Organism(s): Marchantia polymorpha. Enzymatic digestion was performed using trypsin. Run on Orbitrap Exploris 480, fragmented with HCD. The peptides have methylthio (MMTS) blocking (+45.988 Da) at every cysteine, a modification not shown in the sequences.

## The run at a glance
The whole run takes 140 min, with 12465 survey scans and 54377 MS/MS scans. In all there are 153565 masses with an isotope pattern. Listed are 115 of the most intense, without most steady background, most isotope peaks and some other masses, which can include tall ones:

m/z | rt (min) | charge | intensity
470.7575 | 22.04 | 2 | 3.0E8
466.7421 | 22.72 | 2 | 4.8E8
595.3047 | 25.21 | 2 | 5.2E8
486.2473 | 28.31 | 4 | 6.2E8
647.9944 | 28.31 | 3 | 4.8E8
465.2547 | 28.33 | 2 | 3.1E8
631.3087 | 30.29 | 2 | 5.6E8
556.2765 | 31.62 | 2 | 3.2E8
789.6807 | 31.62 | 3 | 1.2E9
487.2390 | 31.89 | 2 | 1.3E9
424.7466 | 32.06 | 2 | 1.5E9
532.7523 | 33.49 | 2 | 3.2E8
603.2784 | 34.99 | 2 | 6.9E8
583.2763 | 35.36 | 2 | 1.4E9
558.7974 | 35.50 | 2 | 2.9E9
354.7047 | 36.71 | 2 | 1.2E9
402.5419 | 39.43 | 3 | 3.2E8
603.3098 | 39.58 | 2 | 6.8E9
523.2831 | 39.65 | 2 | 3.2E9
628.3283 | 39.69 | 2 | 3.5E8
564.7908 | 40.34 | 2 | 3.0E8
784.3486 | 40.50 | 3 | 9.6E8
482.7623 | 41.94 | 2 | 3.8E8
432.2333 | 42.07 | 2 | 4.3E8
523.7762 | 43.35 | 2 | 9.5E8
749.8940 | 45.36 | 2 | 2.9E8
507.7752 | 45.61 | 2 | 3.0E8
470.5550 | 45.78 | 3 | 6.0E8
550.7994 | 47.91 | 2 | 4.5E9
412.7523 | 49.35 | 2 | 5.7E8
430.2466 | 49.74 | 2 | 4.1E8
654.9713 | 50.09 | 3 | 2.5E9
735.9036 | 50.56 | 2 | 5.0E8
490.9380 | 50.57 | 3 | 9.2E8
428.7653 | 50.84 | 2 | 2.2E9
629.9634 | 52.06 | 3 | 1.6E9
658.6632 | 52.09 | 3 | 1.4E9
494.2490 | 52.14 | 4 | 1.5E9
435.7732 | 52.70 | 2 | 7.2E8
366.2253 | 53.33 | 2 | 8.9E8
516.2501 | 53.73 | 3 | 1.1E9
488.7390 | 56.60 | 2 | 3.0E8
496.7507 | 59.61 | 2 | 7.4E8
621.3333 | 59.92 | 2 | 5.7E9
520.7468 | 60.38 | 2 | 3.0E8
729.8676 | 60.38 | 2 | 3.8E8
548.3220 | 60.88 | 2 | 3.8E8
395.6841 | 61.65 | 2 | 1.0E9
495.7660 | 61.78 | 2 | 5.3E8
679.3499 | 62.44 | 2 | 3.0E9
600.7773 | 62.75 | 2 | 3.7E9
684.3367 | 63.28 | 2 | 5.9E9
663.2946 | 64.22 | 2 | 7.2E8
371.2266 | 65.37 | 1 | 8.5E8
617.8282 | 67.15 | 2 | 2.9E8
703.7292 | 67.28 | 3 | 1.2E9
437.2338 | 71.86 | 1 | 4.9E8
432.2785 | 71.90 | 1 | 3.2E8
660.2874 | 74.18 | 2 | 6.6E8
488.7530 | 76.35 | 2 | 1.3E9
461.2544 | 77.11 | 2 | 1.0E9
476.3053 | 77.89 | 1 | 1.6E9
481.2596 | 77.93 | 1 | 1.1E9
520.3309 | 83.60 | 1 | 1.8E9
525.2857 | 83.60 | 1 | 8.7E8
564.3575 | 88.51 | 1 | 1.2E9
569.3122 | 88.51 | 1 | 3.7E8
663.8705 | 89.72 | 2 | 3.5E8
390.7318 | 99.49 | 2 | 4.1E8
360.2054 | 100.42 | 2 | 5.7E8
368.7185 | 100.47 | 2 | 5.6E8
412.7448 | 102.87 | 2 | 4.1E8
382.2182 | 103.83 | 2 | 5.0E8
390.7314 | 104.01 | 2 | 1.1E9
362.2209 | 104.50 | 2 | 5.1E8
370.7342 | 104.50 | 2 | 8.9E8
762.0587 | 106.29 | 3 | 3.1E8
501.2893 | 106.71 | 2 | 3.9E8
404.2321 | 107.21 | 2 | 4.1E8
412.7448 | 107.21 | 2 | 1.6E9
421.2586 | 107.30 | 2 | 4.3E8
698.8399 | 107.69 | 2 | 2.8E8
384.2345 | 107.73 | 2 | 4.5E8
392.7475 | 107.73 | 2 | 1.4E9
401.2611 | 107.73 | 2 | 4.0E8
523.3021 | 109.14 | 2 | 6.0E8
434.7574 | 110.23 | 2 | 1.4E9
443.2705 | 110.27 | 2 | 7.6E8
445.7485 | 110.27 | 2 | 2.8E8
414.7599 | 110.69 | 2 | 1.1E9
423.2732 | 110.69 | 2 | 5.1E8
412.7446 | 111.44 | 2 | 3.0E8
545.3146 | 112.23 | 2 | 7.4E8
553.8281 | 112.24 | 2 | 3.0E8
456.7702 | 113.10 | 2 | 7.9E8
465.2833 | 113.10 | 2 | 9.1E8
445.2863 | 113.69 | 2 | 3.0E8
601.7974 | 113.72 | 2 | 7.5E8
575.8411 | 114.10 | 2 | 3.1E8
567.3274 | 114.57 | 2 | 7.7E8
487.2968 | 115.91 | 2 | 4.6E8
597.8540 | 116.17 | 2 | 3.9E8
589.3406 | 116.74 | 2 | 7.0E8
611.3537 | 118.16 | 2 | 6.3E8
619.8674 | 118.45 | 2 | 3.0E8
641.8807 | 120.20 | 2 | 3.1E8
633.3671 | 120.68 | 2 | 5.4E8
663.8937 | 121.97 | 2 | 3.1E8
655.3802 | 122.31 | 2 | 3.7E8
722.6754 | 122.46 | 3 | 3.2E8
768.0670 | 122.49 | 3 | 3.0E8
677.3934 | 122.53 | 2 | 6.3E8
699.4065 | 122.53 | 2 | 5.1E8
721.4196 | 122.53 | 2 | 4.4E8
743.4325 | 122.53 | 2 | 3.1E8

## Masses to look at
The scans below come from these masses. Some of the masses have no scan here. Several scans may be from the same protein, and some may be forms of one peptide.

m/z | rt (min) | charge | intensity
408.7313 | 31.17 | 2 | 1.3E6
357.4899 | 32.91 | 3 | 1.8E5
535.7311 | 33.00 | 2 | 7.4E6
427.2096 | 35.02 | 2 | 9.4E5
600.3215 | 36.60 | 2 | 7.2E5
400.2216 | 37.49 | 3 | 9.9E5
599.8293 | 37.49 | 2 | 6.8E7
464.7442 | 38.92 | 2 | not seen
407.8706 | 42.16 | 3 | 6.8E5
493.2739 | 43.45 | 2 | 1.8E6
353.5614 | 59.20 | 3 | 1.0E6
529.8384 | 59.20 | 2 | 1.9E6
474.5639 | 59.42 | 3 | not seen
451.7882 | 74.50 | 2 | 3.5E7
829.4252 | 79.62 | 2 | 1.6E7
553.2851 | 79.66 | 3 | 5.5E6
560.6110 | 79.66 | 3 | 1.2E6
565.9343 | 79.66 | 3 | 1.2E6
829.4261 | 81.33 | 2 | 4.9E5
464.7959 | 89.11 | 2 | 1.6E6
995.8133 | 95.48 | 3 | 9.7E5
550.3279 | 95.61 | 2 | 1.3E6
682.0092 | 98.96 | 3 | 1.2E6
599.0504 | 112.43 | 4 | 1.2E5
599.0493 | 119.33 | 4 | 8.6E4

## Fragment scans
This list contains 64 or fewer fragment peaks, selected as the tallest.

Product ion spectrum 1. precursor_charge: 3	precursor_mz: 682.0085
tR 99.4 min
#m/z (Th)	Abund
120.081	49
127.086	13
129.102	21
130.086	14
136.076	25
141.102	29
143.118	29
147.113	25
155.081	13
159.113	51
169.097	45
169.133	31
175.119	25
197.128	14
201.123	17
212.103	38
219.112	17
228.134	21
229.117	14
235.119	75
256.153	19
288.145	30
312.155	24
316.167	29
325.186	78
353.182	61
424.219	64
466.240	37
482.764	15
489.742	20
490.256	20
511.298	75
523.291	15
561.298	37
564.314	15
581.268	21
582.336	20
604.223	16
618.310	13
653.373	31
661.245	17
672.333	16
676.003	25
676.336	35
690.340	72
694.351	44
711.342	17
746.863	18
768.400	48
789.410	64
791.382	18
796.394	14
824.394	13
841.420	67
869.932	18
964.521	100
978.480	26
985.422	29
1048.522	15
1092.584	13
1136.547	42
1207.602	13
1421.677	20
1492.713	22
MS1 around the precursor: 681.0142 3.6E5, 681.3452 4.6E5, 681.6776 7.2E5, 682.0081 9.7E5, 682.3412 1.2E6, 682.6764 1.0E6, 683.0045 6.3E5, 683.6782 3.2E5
Fragment matches: 235.12 b2, 841.42 y6, 120.08 imm F, 694.35 y5, 1136.55 y9, 466.24 y3, 676.34 precursor-NH3³⁺, 288.15 b3-H2O, 316.17 internal-PAF, 978.48 y7, 175.12 y1, 136.08 imm Y, 676.00 precursor-H2O³⁺, 1492.71 y13, 228.13 internal-VAG, 581.27 y4, 489.74 y7²⁺, 1421.68 y12, 869.93 y15²⁺, 791.38 b8-H2O, 746.86 y13²⁺, 711.34 y12²⁺, 1048.52 b11-H2O, 796.39 y14²⁺, 618.31 y10²⁺, 824.39 y6-NH3
Top hit: HPAFVAGEVGTHFIDQYR (fairly confident)

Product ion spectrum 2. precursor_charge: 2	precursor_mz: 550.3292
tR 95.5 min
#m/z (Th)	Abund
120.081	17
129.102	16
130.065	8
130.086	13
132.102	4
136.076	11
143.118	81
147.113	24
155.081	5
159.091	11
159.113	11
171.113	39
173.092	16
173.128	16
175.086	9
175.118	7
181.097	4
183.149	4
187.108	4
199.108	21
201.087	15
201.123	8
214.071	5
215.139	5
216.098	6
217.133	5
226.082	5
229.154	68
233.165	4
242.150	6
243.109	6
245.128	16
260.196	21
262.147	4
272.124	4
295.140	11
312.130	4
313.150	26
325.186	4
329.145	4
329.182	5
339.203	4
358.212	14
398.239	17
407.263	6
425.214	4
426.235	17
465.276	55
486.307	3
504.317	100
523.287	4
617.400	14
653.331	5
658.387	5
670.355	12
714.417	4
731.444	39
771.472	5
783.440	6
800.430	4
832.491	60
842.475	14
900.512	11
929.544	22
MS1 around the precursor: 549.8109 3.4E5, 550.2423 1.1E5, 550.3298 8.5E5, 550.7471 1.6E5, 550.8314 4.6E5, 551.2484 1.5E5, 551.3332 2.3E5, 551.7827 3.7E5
Fragment matches: 504.32 y4, 143.12 a2, 832.49 y7, 465.28 y8²⁺, 731.44 y6, 171.11 b2, 313.15 internal-PTN, 147.11 y1, 929.54 y8, 199.11 internal-PT, 260.20 y2, 426.24 internal-LPTN, 120.08 imm F, 129.10 y1-H2O, 245.13 internal-PF, 617.40 y5, 358.21 internal-IPF, 130.09 y1-NH3, 670.36 internal-PTNIPF, 295.14 internal-PTN-H2O, 216.10 internal-TN, 407.26 y3, 217.13 internal-PF-CO, 329.18 internal-TNI, 181.10 internal-PT-H2O, 714.42 y6-NH3, 523.29 internal-PTNIP, 325.19 internal-NIP, 486.31 y4-H2O
Top hit: GLPTNIPFLK (confident)

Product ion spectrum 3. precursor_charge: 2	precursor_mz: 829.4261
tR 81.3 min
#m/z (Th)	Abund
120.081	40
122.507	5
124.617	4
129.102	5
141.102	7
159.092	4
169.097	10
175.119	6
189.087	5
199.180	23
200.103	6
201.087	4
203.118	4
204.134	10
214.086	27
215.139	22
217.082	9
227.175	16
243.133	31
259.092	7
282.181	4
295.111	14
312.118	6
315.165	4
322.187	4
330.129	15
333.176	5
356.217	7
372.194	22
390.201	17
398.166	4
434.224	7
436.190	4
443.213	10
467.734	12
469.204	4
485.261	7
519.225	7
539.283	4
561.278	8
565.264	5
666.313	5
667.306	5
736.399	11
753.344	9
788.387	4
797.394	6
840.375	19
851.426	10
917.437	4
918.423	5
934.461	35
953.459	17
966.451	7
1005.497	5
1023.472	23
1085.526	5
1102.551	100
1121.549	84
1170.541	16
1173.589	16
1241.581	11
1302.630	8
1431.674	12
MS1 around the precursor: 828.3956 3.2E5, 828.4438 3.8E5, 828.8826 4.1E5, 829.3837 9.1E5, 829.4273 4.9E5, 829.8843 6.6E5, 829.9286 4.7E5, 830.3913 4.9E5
Fragment matches: 1102.55 y10, 120.08 imm F, 934.46 y8, 199.18 a2, 1173.59 y11, 227.18 b2, 330.13 internal-EEA, 1431.67 y13, 467.73 y8²⁺, 443.21 internal-IEEA, 1302.63 y12, 485.26 b4, 356.22 b3, 175.12 y1, 312.12 internal-EEA-H2O, 667.31 y5, 1005.50 y9, 1085.53 y10-NH3, 917.44 y8-NH3, 322.19 y2
Top hit: IIEEAPAPGISEEFR (confident)

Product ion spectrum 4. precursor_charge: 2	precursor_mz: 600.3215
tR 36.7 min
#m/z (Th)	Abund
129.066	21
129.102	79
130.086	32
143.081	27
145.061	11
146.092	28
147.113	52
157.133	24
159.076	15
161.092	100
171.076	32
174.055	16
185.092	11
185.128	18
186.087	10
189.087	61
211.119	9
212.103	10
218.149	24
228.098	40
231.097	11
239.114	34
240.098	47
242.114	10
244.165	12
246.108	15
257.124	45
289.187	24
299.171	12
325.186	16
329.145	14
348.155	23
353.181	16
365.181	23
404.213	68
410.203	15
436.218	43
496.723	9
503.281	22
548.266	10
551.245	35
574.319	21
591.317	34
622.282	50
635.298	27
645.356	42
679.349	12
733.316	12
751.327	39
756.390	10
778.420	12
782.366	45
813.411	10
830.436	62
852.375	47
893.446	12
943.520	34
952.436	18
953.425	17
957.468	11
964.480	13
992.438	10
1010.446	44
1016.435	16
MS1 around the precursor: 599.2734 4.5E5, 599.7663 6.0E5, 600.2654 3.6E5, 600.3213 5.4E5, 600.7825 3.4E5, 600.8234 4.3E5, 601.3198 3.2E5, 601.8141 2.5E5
Fragment matches: 129.10 y1-H2O, 404.21 y4, 830.44 y9, 147.11 y1, 240.10 b2-NH3, 257.12 b2, 645.36 y7, 239.11 b2-H2O, 943.52 y10, 591.32 precursor-H2O²⁺, 130.09 y1-NH3, 289.19 y3, 218.15 y2, 503.28 y5, 574.32 y6, 353.18 b3-NH3, 410.20 b4-NH3, 964.48 b10-H2O, 679.35 b7-H2O, 778.42 b8-H2O, 893.45 b9-H2O, 299.17 internal-QIG, 756.39 y8-NH3, 813.41 y9-NH3
Top hit: QQIGQAAVN(+0.98)AAK (confident)

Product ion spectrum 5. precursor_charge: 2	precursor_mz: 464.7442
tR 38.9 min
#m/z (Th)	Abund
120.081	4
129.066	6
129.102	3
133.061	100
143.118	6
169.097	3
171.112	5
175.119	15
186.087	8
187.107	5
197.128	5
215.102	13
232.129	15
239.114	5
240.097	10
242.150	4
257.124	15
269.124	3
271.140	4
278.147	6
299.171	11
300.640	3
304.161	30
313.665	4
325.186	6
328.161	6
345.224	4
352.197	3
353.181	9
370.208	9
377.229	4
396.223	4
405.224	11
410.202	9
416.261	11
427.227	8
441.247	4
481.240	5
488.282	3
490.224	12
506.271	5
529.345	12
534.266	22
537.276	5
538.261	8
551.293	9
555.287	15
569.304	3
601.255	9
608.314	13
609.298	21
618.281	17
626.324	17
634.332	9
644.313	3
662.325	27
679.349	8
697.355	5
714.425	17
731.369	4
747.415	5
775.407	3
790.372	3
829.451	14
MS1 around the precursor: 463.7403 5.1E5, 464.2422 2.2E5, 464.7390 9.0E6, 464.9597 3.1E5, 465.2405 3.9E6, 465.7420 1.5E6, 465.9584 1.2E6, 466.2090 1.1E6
Against scan 4, the neutral mass is about 271.15 Da lighter. The peaks in common include scan 4's b2. Moved by the same mass: that scan's y4 to 133.06 (y1 here), y5 to 232.13 (y2 here).
Fragment matches: 133.06 y1, 609.30 b6-NH3, 626.32 b6, 232.13 y2, 257.12 b2, 555.29 b5, 215.10 y2-NH3, 608.31 b6-H2O, 299.17 internal-QIG, 240.10 b2-NH3, 370.21 b3, 353.18 b3-NH3, 410.20 b4-NH3, 427.23 b4, 186.09 internal-GQ, 679.35 b7-H2O, 538.26 b5-NH3, 328.16 internal-GQAA, 143.12 internal-IG-CO, 697.36 b7, 537.28 b5-H2O, 171.11 internal-IG, 239.11 b2-H2O, 271.14 internal-QAA, 242.15 internal-QI, 352.20 b3-H2O
Top hit: QQIGQAAVN (confident)

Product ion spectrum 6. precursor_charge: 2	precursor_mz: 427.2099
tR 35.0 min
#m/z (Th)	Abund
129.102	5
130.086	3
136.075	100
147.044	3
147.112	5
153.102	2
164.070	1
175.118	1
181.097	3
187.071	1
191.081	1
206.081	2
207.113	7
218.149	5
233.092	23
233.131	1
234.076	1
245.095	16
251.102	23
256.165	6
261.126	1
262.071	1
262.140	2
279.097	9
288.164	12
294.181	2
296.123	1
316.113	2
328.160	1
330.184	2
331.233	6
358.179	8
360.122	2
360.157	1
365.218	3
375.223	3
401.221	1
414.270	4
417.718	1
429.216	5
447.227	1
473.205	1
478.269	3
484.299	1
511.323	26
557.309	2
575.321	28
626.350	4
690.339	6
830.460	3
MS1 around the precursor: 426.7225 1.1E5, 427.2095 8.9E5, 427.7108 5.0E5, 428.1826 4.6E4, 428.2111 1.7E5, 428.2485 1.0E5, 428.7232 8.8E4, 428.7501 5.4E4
Fragment matches: 136.08 imm Y, 575.32 y5, 511.32 y5-CH4SO, 251.10 a2, 245.10 internal-PM(+15.99), 288.16 y5²⁺, 279.10 b2, 358.18 internal-PM(+15.99)I, 331.23 y3, 256.17 y5-CH4SO²⁺, 147.11 y1, 129.10 y1-H2O, 429.22 internal-PM(+15.99)IA, 218.15 y2, 414.27 y4-CH4SO, 626.35 y6-CH4SO, 130.09 y1-NH3, 478.27 y4, 360.12 internal-DPM(+15.99), 473.21 internal-DPM(+15.99)I, 261.13 internal-M(+15.99)I, 233.13 internal-M(+15.99)I-CO
Top hit: YDPM(+15.99)IAK (confident)

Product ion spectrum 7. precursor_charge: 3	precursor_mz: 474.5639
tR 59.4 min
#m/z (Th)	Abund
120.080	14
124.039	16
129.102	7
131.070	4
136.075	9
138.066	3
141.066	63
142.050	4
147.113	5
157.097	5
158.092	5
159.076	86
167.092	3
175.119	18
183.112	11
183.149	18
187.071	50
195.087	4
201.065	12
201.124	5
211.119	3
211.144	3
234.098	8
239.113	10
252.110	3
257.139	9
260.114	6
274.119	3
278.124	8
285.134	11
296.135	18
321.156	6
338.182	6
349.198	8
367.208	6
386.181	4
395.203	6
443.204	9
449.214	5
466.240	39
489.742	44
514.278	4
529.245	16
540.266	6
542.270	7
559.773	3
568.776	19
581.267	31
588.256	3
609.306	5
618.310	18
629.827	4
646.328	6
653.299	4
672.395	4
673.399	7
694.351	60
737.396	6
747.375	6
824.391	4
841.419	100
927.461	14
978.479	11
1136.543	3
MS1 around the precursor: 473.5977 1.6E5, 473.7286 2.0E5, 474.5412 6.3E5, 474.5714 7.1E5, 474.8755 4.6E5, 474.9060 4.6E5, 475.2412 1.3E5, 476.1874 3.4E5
Compared with scan 1, this peptide measures about 622.33 Da lighter. Recurring here: that scan's y1, y3, y5, y7, y7²⁺, y9 and y10²⁺.
Fragment matches: 841.42 b8, 159.08 a2, 694.35 y5, 187.07 b2, 489.74 y7²⁺, 466.24 y3, 581.27 b6, 568.78 y9²⁺, 175.12 y1, 296.14 internal-GTH, 618.31 y10²⁺, 120.08 imm F, 285.13 internal-HF, 978.48 y7, 239.11 internal-TH, 136.08 imm Y, 257.14 internal-HF-CO, 443.20 internal-GTHF, 278.12 internal-GTH-H2O, 129.10 internal-VG-CO, 395.20 internal-VGTH, 540.27 y8²⁺, 321.16 y2-NH3, 338.18 y2, 449.21 y3-NH3, 158.09 y1-NH3, 609.31 y10-H2O²⁺, 157.10 internal-VG, 824.39 y6-NH3, 386.18 internal-THF, 559.77 y9-H2O²⁺, 211.12 internal-TH-CO, 1136.54 y9
Top hit: GEVGTHFIDQYR (confident)

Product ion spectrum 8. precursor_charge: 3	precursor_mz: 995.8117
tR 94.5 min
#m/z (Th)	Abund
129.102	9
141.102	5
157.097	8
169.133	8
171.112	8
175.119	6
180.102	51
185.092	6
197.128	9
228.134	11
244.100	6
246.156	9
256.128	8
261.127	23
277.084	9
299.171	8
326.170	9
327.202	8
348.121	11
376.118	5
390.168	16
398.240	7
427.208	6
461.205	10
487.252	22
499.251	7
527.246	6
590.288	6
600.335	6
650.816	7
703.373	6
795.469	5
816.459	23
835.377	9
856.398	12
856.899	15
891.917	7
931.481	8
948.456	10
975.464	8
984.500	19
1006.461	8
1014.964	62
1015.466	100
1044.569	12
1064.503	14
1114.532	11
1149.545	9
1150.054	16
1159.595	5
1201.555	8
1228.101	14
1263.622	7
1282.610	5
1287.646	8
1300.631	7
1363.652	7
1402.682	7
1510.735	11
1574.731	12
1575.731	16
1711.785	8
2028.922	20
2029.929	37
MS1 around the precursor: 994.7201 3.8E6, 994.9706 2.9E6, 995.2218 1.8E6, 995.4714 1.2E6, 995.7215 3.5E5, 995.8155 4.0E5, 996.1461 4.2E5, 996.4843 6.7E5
Fragment matches: 1015.47 y18²⁺ isotope, 1014.96 y18²⁺, 2029.93 y18 isotope, 261.13 b2, 816.46 y7, 2028.92 y18, 1150.05 y21²⁺ isotope, 1575.73 y14 isotope, 390.17 b3, 856.90 y15²⁺ isotope, 1064.50 y19²⁺, 1574.73 y14, 856.40 y15²⁺, 1044.57 y9, 228.13 internal-AGV, 348.12 internal-M(+15.99)EA, 461.21 b4, 1149.55 y21²⁺, 326.17 b3-CH4SO, 246.16 y2, 197.13 b2-CH4SO, 299.17 internal-AAGV, 931.48 y8, 327.20 internal-GVAV, 1006.46 y18-NH3²⁺, 1287.65 y11, 1711.79 y15, 1402.68 y12, 703.37 y6, 175.12 y1, 590.29 y5, 1159.60 y10
Top hit: LM(+15.99)EAAGVAVVPGYHGDDQDIDLLQSEAR (confident)

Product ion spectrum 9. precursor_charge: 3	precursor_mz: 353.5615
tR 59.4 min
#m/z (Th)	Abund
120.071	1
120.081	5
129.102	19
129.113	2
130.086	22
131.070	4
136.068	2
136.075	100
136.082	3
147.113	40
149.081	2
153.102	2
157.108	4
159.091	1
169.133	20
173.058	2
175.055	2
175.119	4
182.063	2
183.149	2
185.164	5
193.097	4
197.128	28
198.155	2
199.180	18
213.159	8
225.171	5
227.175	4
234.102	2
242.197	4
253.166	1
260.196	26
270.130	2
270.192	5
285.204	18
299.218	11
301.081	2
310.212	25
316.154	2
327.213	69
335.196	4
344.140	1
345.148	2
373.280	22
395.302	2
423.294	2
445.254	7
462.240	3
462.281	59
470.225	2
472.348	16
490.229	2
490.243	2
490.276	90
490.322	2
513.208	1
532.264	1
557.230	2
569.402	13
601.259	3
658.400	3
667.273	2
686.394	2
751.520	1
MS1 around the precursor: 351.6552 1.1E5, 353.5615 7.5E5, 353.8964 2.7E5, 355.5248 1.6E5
Fragment matches: 136.08 imm Y, 490.28 b4, 327.21 b3, 462.28 a4, 147.11 y1, 197.13 internal-PV, 260.20 y2, 310.21 internal-PVL, 373.28 y3, 130.09 y1-NH3, 169.13 internal-PV-CO, 129.10 y1-H2O, 199.18 internal-LI-CO, 285.20 y5²⁺, 472.35 y4, 569.40 y5, 299.22 a3, 213.16 internal-VL, 270.19 b2, 185.16 internal-VL-CO, 242.20 a2, 227.18 internal-LI, 658.40 a6, 423.29 internal-PVLI, 129.11 a1, 686.39 b6, 253.17 b2-NH3
Top hit: RIGYPVLIK (confident)

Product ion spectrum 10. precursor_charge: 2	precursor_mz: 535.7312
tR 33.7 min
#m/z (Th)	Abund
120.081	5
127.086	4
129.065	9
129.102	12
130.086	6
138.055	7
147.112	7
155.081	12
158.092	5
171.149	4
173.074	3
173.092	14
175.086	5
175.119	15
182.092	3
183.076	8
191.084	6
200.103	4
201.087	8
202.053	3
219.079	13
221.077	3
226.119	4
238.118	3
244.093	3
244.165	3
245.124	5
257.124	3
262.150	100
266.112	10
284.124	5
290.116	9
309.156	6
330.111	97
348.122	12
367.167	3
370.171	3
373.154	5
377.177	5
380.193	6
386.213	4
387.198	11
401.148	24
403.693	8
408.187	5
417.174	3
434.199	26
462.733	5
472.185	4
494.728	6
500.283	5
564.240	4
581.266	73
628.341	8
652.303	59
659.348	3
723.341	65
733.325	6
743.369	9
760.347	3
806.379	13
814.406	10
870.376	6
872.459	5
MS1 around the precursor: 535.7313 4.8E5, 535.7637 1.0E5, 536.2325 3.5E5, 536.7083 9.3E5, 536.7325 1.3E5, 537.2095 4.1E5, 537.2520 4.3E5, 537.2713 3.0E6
Fragment matches: 262.15 y2, 330.11 b3-H2O, 581.27 y5, 723.34 y7, 652.30 y6, 434.20 y4, 401.15 b4-H2O, 175.12 y1, 173.09 a2, 219.08 internal-AM(+15.99), 806.38 y8-CH4SO, 348.12 b3, 290.12 internal-AM(+15.99)A, 183.08 b2-H2O, 201.09 b2, 191.08 internal-AM(+15.99)-CO, 870.38 y8, 120.08 imm F, 158.09 y1-NH3, 377.18 y3, 284.12 b3-CH4SO, 245.12 y2-NH3, 472.19 b5-H2O, 564.24 y5-NH3, 417.17 y4-NH3
Top hit: EAM(+15.99)AAFGDSR (confident)

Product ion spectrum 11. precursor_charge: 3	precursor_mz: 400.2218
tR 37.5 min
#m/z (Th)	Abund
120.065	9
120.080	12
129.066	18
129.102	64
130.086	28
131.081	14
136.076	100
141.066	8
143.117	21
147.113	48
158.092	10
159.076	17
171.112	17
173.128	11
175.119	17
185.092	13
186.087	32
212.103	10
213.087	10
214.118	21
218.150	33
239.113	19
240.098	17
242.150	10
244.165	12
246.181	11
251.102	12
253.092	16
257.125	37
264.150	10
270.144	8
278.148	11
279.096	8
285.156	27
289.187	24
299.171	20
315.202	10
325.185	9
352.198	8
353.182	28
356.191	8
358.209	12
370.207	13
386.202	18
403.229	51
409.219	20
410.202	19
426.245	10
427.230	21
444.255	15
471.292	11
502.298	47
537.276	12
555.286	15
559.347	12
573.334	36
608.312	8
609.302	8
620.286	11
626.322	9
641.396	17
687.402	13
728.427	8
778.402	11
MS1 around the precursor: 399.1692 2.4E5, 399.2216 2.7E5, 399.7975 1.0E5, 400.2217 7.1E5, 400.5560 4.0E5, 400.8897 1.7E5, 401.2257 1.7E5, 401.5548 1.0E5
Compared with scan 4, the neutral mass is about 0.98 Da lighter. The peaks in common include that scan's b2, y1, y2 and y3. Moved by the same mass: scan 4's y4 to 403.23, y5 to 502.30, y6 to 573.33.
Fragment matches: 129.10 y1-H2O, 403.23 y4, 147.11 y1, 502.30 y5, 257.13 b2, 573.33 y6, 218.15 y2, 186.09 internal-GQ, 130.09 y1-NH3, 353.18 b3-NH3, 285.16 internal-AVN, 289.19 y3, 214.12 internal-VN, 427.23 b4, 143.12 internal-IG-CO, 299.17 internal-QIG, 409.22 b4-H2O, 410.20 b4-NH3, 239.11 b2-H2O, 386.20 y4-NH3, 240.10 b2-NH3, 171.11 internal-IG, 555.29 b5, 370.21 b3, 537.28 b5-H2O, 158.09 internal-GQ-CO, 242.15 internal-QI, 626.32 b6, 356.19 internal-AAVN, 609.30 b6-NH3, 608.31 b6-H2O, 352.20 b3-H2O
Top hit: QQIGQAAVNAAK (confident)

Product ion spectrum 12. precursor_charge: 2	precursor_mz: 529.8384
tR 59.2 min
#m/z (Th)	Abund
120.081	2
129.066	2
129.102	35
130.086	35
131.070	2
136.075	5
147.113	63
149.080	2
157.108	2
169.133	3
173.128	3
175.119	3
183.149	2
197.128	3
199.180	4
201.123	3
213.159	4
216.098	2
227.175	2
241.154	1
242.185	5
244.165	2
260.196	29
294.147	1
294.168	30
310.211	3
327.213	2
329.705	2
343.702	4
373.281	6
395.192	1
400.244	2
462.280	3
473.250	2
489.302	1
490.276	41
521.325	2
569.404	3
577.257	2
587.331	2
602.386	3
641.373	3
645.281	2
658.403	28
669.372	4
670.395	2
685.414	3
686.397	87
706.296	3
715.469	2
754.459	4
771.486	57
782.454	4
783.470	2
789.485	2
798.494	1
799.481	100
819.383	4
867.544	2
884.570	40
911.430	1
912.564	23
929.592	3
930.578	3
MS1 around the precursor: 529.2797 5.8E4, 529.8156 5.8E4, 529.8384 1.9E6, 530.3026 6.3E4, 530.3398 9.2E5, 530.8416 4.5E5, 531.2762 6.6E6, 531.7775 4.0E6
Same neutral mass as scan 9, in a different charge state and at about the same time. The peaks in common include scan 9's b3, b4, b6, y1, y2, y3 and y5.
Fragment matches: 799.48 b7, 686.40 b6, 147.11 y1, 771.49 a7, 490.28 b4, 884.57 a8, 129.10 y1-H2O, 130.09 y1-NH3, 294.17 b5²⁺, 260.20 y2, 658.40 a6, 912.56 b8, 373.28 y3, 136.08 imm Y, 242.19 y2-H2O, 199.18 internal-LI-CO, 782.45 b7-NH3, 669.37 b6-NH3, 213.16 internal-VL, 343.70 b6²⁺, 169.13 internal-PV-CO, 197.13 internal-PV, 462.28 a4, 569.40 y5, 310.21 internal-PVL, 227.18 internal-LI, 587.33 b5, 400.24 b7²⁺, 473.25 b4-NH3, 789.49 y7, 521.33 precursor-NH3²⁺, 327.21 b3
Top hit: RIGYPVLIK (confident)

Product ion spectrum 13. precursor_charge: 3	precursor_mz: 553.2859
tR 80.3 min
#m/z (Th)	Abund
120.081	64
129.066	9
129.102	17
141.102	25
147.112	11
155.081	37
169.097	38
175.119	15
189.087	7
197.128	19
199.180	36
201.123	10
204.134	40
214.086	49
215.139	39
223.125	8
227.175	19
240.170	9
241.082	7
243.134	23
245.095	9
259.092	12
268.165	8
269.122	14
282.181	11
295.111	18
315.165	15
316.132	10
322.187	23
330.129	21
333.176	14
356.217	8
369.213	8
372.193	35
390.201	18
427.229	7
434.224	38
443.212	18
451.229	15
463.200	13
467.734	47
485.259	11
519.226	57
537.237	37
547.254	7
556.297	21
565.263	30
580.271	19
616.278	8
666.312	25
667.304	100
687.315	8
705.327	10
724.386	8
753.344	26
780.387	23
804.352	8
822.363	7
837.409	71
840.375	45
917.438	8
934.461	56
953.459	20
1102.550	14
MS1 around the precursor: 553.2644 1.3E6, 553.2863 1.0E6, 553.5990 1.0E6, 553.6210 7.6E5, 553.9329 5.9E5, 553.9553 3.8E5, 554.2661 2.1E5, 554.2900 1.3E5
The same neutral mass as scan 3, in a different charge state. The peaks in common include that scan's b3, b4, y1, y2, y5, y8, y8²⁺ and y10.
Fragment matches: 667.30 y5, 837.41 y7, 120.08 imm F, 934.46 y8, 467.73 y8²⁺, 199.18 a2, 780.39 y6, 322.19 y2, 330.13 internal-EEA, 556.30 b5, 580.27 y4, 227.18 b2, 443.21 internal-IEEA, 175.12 y1, 451.23 y3, 1102.55 y10, 485.26 b4, 356.22 b3, 917.44 y8-NH3, 724.39 b7, 268.17 internal-PGI
Top hit: IIEEAPAPGISEEFR (confident)
Probable second peptide in the scan: EIFM(+15.99)PALSSTMTEGK (3+, m/z 553.26): 147.11 y1, 204.13 y2, 243.13 b2, 333.18 y3, 390.20 b3, 434.22 y4, 537.24 b4, 565.26 y5, 666.31 y6, 705.33 b6, 753.34 y7, 840.38 y8, 953.46 y9

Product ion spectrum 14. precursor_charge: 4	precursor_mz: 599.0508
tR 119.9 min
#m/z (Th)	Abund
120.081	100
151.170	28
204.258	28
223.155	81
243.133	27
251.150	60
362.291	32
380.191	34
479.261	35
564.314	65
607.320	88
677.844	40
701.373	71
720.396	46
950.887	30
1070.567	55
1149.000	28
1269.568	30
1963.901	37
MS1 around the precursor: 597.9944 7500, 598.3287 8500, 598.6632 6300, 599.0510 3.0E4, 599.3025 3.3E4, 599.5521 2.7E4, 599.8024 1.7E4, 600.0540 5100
Fragment matches: 120.08 imm F, 607.32 b5, 223.16 a2, 701.37 y5, 564.31 y4, 251.15 b2, 1070.57 y9, 677.84 y11²⁺, 479.26 b4, 380.19 b3, 243.13 internal-IE
Top hit: HIEVQIFGDM(+15.99)HGNVVHLFER (fairly confident)

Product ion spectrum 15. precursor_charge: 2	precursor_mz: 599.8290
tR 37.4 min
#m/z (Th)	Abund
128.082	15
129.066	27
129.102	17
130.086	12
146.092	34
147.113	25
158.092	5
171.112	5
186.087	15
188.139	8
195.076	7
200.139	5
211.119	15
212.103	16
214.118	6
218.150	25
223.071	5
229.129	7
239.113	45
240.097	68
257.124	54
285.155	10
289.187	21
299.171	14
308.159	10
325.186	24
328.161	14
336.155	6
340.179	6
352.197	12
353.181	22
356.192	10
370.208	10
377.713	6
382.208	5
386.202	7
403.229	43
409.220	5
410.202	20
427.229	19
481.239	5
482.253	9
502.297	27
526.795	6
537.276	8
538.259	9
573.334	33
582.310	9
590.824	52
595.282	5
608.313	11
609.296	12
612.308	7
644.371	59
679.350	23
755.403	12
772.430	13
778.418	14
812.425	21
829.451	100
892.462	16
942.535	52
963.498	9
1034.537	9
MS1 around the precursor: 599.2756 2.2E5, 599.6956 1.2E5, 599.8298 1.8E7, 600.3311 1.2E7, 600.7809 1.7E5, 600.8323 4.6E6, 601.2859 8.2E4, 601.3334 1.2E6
The same neutral mass as scan 11, at another charge and at about the same time. Shared peaks include that scan's b3, b4, y1, y2, y3, y4, y5 and y6.
Fragment matches: 829.45 y9, 240.10 b2-NH3, 644.37 y7, 257.12 b2, 590.82 precursor-H2O²⁺, 942.54 y10, 239.11 b2-H2O, 403.23 y4, 573.33 y6, 502.30 y5, 218.15 y2, 147.11 y1, 679.35 b7-H2O, 353.18 b3-NH3, 812.43 y9-NH3, 289.19 y3, 410.20 b4-NH3, 427.23 b4, 129.10 y1-H2O, 892.46 b9-H2O, 186.09 internal-GQ, 328.16 internal-GQAA, 778.42 b8-H2O, 299.17 internal-QIG, 772.43 y8, 352.20 b3-H2O, 755.40 y8-NH3, 130.09 y1-NH3, 609.30 b6-NH3, 608.31 b6-H2O, 370.21 b3, 356.19 internal-AAVN, 285.16 internal-AVN, 963.50 b10-H2O, 1034.54 b11-H2O, 538.26 b5-NH3, 537.28 b5-H2O, 386.20 y4-NH3, 229.13 a2, 214.12 internal-VN, 171.11 internal-IG, 409.22 b4-H2O, 200.14 y2-H2O, 158.09 internal-GQ-CO
Top hit: QQIGQAAVNAAK (confident)

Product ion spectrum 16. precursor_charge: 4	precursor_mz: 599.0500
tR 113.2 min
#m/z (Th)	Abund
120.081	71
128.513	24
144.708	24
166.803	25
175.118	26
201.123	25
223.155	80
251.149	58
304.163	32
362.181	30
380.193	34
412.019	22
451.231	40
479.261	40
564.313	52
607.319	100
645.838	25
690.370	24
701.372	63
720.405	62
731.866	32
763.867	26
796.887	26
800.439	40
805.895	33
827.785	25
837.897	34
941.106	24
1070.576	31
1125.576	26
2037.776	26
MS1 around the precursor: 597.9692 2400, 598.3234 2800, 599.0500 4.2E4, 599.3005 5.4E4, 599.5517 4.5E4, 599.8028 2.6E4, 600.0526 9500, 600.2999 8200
Same precursor as scan 14, but 7 min earlier. The peaks in common include that scan's b2, b3, b4, b5, y4, y5 and y9.
Fragment matches: 607.32 b5, 223.16 a2, 120.08 imm F, 701.37 y5, 720.41 b6, 251.15 b2, 564.31 y4, 479.26 b4, 800.44 y6, 451.23 y3, 380.19 b3, 837.90 b15-H2O²⁺, 731.87 y13-CH4SO²⁺, 304.16 y2, 1070.58 y9, 362.18 b3-H2O, 175.12 y1, 763.87 y13²⁺
Top hit: HIEVQIFGDM(+15.99)HGNVVHLFER (confident)

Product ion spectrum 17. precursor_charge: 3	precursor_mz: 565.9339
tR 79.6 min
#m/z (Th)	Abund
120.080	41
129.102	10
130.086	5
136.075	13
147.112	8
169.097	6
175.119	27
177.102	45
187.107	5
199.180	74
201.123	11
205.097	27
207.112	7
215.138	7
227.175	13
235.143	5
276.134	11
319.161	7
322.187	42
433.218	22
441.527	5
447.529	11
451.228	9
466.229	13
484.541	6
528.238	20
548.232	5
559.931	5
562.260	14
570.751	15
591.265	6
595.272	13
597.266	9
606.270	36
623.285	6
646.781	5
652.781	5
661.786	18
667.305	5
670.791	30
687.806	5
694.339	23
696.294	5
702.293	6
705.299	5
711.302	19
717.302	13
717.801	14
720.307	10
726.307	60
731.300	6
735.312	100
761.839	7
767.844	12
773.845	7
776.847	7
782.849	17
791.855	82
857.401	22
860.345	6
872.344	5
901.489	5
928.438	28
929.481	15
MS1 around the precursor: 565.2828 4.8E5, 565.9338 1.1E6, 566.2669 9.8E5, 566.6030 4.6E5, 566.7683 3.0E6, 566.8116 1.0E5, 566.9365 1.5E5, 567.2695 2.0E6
Fragment matches: no assignments
Top hit: none found

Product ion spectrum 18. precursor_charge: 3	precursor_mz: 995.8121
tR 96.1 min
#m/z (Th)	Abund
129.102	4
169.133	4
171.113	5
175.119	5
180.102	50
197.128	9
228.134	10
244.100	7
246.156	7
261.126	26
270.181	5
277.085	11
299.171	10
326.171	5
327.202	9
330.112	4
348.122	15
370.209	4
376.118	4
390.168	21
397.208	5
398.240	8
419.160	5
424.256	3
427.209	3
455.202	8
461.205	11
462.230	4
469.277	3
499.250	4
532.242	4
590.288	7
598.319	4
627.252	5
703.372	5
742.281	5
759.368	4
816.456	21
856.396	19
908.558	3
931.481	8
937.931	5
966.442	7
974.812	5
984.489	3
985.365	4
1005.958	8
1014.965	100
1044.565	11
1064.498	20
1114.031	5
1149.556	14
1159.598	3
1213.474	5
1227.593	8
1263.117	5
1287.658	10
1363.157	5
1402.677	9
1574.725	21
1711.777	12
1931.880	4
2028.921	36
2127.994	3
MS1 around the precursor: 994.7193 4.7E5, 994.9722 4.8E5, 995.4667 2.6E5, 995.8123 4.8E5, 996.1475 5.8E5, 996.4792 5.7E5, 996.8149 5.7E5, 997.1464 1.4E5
The same precursor as scan 8, but 2 min later. The peaks in common include that scan's y12, y14, y15, y15²⁺, y18, y18²⁺, y19²⁺ and y21²⁺.
Fragment matches: 1014.97 y18²⁺, 2028.92 y18, 261.13 b2, 816.46 y7, 1574.73 y14, 390.17 b3, 1064.50 y19²⁺, 856.40 y15²⁺, 348.12 internal-M(+15.99)EA, 1149.56 y21²⁺, 1711.78 y15, 461.21 b4, 277.09 internal-M(+15.99)E, 1044.57 y9, 228.13 internal-AGV, 1287.66 y11, 299.17 internal-AAGV, 1402.68 y12, 197.13 b2-CH4SO, 327.20 internal-GVAV, 931.48 y8, 1005.96 y18-H2O²⁺, 1227.59 y23²⁺, 455.20 internal-PGYH, 966.44 y17²⁺, 246.16 y2, 590.29 y5, 326.17 b3-CH4SO, 1263.12 y24²⁺, 397.21 b4-CH4SO, 270.18 internal-VAV, 627.25 internal-PGYHGD, 1114.03 y20²⁺, 703.37 y6, 937.93 y16²⁺, 419.16 internal-M(+15.99)EAA, 175.12 y1, 1363.16 y26²⁺, 171.11 internal-VA, 462.23 y4, 759.37 b8, 1931.88 y17, 532.24 b5, 330.11 internal-M(+15.99)EA-H2O, 1159.60 y10, 2127.99 y19
Top hit: LM(+15.99)EAAGVAVVPGYHGDDQDIDLLQSEAR (confident)

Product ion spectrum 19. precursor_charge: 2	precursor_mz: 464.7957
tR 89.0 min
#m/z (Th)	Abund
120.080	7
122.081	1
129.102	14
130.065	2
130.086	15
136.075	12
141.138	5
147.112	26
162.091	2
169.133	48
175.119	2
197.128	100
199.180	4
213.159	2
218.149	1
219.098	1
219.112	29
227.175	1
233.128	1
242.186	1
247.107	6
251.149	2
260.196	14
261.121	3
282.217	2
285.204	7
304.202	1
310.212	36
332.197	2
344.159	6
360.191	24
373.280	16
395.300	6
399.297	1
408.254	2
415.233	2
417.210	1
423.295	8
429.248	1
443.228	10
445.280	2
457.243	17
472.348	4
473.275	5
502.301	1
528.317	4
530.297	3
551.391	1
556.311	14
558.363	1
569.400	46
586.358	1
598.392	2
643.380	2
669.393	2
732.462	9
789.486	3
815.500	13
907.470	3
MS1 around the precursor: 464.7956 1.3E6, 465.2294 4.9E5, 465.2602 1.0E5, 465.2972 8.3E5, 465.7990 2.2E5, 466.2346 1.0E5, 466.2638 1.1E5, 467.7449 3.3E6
Relative to scan 12, the neutral mass is about 130.09 Da lighter. Shared peaks include scan 12's y1, y2, y3, y5 and y7. Moved by the same mass: scan 12's b3 to 197.13 (b2 here), b4 to 360.19 (b3 here), b5 to 457.24 (b4 here), b6 to 556.31 (b5 here), b7 to 669.39 (b6 here).
Fragment matches: 197.13 b2, 169.13 a2, 569.40 y5, 310.21 internal-PVL, 147.11 y1, 360.19 b3, 457.24 b4, 373.28 y3, 130.09 y1-NH3, 556.31 b5, 260.20 y2, 129.10 y1-H2O, 136.08 imm Y, 732.46 y6, 423.30 internal-PVLI, 285.20 y5²⁺, 473.28 internal-YPVL, 528.32 a5, 199.18 internal-LI-CO, 472.35 y4, 261.12 internal-YP, 789.49 y7, 332.20 a3, 213.16 internal-VL, 669.39 b6, 242.19 y2-H2O, 227.18 internal-LI, 417.21 internal-GYPV, 429.25 a4, 233.13 internal-YP-CO
Top hit: (+26.02)-IGYPVLIK (fairly confident)

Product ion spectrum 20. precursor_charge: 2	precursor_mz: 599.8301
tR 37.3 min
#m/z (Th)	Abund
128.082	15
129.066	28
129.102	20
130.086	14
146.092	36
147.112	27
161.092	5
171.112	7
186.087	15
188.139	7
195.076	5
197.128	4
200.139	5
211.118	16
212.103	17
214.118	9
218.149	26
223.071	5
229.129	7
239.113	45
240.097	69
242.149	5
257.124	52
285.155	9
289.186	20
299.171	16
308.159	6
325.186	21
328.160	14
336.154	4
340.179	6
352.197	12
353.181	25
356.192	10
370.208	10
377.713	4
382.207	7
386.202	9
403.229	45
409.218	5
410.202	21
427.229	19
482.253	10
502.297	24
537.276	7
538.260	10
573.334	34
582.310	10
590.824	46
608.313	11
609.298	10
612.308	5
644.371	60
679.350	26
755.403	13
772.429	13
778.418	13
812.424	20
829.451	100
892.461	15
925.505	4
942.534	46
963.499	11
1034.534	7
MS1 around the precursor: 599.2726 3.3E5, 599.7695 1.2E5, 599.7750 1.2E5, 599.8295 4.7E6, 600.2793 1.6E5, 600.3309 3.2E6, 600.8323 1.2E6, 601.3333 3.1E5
Same neutral mass as scan 11, in a different charge state and at about the same time. Recurring here: scan 11's b3, b4, y1, y2, y3, y4, y5 and y6.
Fragment matches: 829.45 y9, 240.10 b2-NH3, 644.37 y7, 257.12 b2, 590.82 precursor-H2O²⁺, 942.53 y10, 403.23 y4, 239.11 b2-H2O, 573.33 y6, 147.11 y1, 218.15 y2, 679.35 b7-H2O, 353.18 b3-NH3, 502.30 y5, 410.20 b4-NH3, 129.10 y1-H2O, 289.19 y3, 812.42 y9-NH3, 427.23 b4, 299.17 internal-QIG, 186.09 internal-GQ, 892.46 b9-H2O, 130.09 y1-NH3, 328.16 internal-GQAA, 778.42 b8-H2O, 772.43 y8, 755.40 y8-NH3, 352.20 b3-H2O, 608.31 b6-H2O, 963.50 b10-H2O, 370.21 b3, 356.19 internal-AAVN, 538.26 b5-NH3, 609.30 b6-NH3, 285.16 internal-AVN, 214.12 internal-VN, 386.20 y4-NH3, 1034.53 b11-H2O, 229.13 a2, 171.11 internal-IG, 537.28 b5-H2O, 409.22 b4-H2O, 242.15 internal-QI, 200.14 y2-H2O, 925.51 y10-NH3
Top hit: QQIGQAAVNAAK (confident)

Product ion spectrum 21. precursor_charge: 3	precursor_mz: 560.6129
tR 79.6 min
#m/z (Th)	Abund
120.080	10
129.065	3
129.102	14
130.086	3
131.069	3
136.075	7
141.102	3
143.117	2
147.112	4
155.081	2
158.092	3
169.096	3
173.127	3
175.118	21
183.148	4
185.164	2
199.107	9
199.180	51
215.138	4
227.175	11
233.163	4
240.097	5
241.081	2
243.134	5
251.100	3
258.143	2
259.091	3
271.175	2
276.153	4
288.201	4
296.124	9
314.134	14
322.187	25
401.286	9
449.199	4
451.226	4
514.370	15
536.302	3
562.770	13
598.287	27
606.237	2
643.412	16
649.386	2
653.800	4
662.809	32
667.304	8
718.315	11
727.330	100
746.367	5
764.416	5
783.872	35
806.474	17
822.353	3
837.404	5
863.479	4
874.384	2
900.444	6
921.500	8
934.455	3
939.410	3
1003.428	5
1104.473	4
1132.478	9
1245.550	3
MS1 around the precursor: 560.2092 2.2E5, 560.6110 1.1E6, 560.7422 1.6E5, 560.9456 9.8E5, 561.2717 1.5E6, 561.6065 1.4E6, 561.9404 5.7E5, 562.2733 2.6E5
Fragment matches: no assignments
Top hit: no confident match

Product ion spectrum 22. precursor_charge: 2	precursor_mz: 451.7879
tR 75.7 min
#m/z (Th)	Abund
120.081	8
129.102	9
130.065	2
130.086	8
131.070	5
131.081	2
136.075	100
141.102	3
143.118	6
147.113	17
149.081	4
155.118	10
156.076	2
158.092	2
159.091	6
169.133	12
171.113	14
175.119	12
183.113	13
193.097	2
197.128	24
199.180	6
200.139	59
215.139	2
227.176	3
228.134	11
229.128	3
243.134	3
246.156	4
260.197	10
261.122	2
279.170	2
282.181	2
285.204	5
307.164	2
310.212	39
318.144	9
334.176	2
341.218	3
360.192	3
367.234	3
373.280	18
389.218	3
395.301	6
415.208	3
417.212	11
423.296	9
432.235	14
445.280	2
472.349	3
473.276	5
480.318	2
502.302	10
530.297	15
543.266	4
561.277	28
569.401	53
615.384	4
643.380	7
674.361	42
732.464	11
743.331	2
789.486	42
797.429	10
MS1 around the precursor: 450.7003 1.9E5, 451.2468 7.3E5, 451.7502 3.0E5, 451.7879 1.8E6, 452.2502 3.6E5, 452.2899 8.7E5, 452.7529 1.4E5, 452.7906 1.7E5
Against scan 19, this peptide measures about 26.02 Da lighter. Shared peaks include scan 19's y1, y2, y3, y4, y5, y5²⁺, y6 and y7. Moved by the same mass: scan 19's b2 to 171.11, b3 to 334.18, b5 to 530.30, b6 to 643.38.
Fragment matches: 136.08 imm Y, 569.40 y5, 789.49 y7, 310.21 internal-PVL, 197.13 internal-PV, 373.28 y3, 147.11 y1, 530.30 b5, 171.11 b2, 169.13 internal-PV-CO, 732.46 y6, 417.21 internal-GYPV, 502.30 a5, 260.20 y2, 129.10 y1-H2O, 318.14 internal-GYP, 423.30 internal-PVLI, 130.09 y1-NH3, 643.38 b6, 199.18 internal-LI-CO, 143.12 a2, 285.20 y5²⁺, 473.28 internal-YPVL, 615.38 a6, 472.35 y4, 227.18 internal-LI, 360.19 internal-YPV, 261.12 internal-YP, 334.18 b3
Top hit: IGYPVLIK (confident)

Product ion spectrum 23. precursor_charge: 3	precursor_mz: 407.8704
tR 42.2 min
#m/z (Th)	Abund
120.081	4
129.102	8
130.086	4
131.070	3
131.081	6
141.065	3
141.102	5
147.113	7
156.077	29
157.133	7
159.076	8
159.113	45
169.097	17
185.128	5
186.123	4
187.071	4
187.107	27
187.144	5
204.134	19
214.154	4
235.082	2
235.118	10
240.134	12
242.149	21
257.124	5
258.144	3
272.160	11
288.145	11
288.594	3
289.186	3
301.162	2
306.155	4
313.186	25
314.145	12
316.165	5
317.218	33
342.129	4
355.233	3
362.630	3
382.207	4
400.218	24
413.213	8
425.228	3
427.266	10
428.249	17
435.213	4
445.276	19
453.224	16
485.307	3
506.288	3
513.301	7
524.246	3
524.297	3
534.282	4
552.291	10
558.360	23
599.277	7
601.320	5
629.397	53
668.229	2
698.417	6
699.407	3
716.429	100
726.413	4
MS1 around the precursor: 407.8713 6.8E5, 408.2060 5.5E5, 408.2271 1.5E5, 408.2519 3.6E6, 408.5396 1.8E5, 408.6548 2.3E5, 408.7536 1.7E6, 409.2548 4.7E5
Fragment matches: 156.08 y1, 453.22 b4, 314.15 y3, 288.15 b3-H2O, 235.12 b2, 552.29 b5, 413.21 y4, 599.28 y6, 257.12 y2, 120.08 imm F, 435.21 b4-H2O, 534.28 b5-H2O, 306.16 b3, 425.23 a4, 524.30 a5, 524.25 y5-H2O
Top hit: HPAFVAGEVGTH (confident)

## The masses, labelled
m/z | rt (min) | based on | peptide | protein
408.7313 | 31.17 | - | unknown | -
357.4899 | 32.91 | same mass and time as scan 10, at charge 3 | EAM(+15.99)AAFGDSR | Methylcrotonoyl-CoA carboxylase subunit alpha, mitochondrial (A0A176W0T2)
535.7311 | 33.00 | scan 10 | EAM(+15.99)AAFGDSR | Methylcrotonoyl-CoA carboxylase subunit alpha, mitochondrial (A0A176W0T2)
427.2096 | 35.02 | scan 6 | YDPM(+15.99)IAK | Methylcrotonoyl-CoA carboxylase subunit alpha, mitochondrial (A0A176W0T2)
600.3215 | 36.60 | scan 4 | QQIGQAAVN(+0.98)AAK | Methylcrotonoyl-CoA carboxylase subunit alpha, mitochondrial (A0A176W0T2)
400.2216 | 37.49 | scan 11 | QQIGQAAVNAAK | Methylcrotonoyl-CoA carboxylase subunit alpha, mitochondrial (A0A176W0T2)
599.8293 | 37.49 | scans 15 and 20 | QQIGQAAVNAAK | Methylcrotonoyl-CoA carboxylase subunit alpha, mitochondrial (A0A176W0T2)
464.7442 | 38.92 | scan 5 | QQIGQAAVN | Methylcrotonoyl-CoA carboxylase subunit alpha, mitochondrial (A0A176W0T2)
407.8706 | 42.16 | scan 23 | HPAFVAGEVGTH | Methylcrotonoyl-CoA carboxylase subunit alpha, mitochondrial (A0A176W0T2)
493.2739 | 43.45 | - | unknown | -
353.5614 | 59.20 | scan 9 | RIGYPVLIK | Methylcrotonoyl-CoA carboxylase subunit alpha, mitochondrial (A0A176W0T2)
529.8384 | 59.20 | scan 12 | RIGYPVLIK | Methylcrotonoyl-CoA carboxylase subunit alpha, mitochondrial (A0A176W0T2)
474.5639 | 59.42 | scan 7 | GEVGTHFIDQYR | Methylcrotonoyl-CoA carboxylase subunit alpha, mitochondrial (A0A176W0T2)
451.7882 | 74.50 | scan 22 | IGYPVLIK | Methylcrotonoyl-CoA carboxylase subunit alpha, mitochondrial (A0A176W0T2)
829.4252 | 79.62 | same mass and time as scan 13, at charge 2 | IIEEAPAPGISEEFR | Methylcrotonoyl-CoA carboxylase subunit alpha, mitochondrial (A0A176W0T2)
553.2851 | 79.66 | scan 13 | IIEEAPAPGISEEFR | Methylcrotonoyl-CoA carboxylase subunit alpha, mitochondrial (A0A176W0T2)
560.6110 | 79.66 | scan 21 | unknown | -
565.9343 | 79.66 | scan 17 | unknown | -
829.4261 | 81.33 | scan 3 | IIEEAPAPGISEEFR | Methylcrotonoyl-CoA carboxylase subunit alpha, mitochondrial (A0A176W0T2)
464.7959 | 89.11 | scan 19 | (+26.02)-IGYPVLIK | Methylcrotonoyl-CoA carboxylase subunit alpha, mitochondrial (A0A176W0T2)
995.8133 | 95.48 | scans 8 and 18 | LM(+15.99)EAAGVAVVPGYHGDDQDIDLLQSEAR | Methylcrotonoyl-CoA carboxylase subunit alpha, mitochondrial (A0A176W0T2)
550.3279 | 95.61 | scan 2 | GLPTNIPFLK | Methylcrotonoyl-CoA carboxylase subunit alpha, mitochondrial (A0A176W0T2)
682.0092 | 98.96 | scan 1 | HPAFVAGEVGTHFIDQYR | Methylcrotonoyl-CoA carboxylase subunit alpha, mitochondrial (A0A176W0T2)
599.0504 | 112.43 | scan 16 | HIEVQIFGDM(+15.99)HGNVVHLFER | Methylcrotonoyl-CoA carboxylase subunit alpha, mitochondrial (A0A176W0T2)
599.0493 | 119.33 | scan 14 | HIEVQIFGDM(+15.99)HGNVVHLFER | Methylcrotonoyl-CoA carboxylase subunit alpha, mitochondrial (A0A176W0T2)

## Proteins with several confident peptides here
- Scans 1, 2, 3, 4, 5, 6, 7, 8, 9, 10, 11, 12, 13, 14, 15, 16, 18, 19, 20, 22 and 23: 13 peptides of Methylcrotonoyl-CoA carboxylase subunit alpha, mitochondrial (AXG93_3437s1140, A0A176W0T2). These scans cover residues 197-233, 262-271, 283-302, 313-339, 459-465, 491-500 and 505-522 of its 803 residues.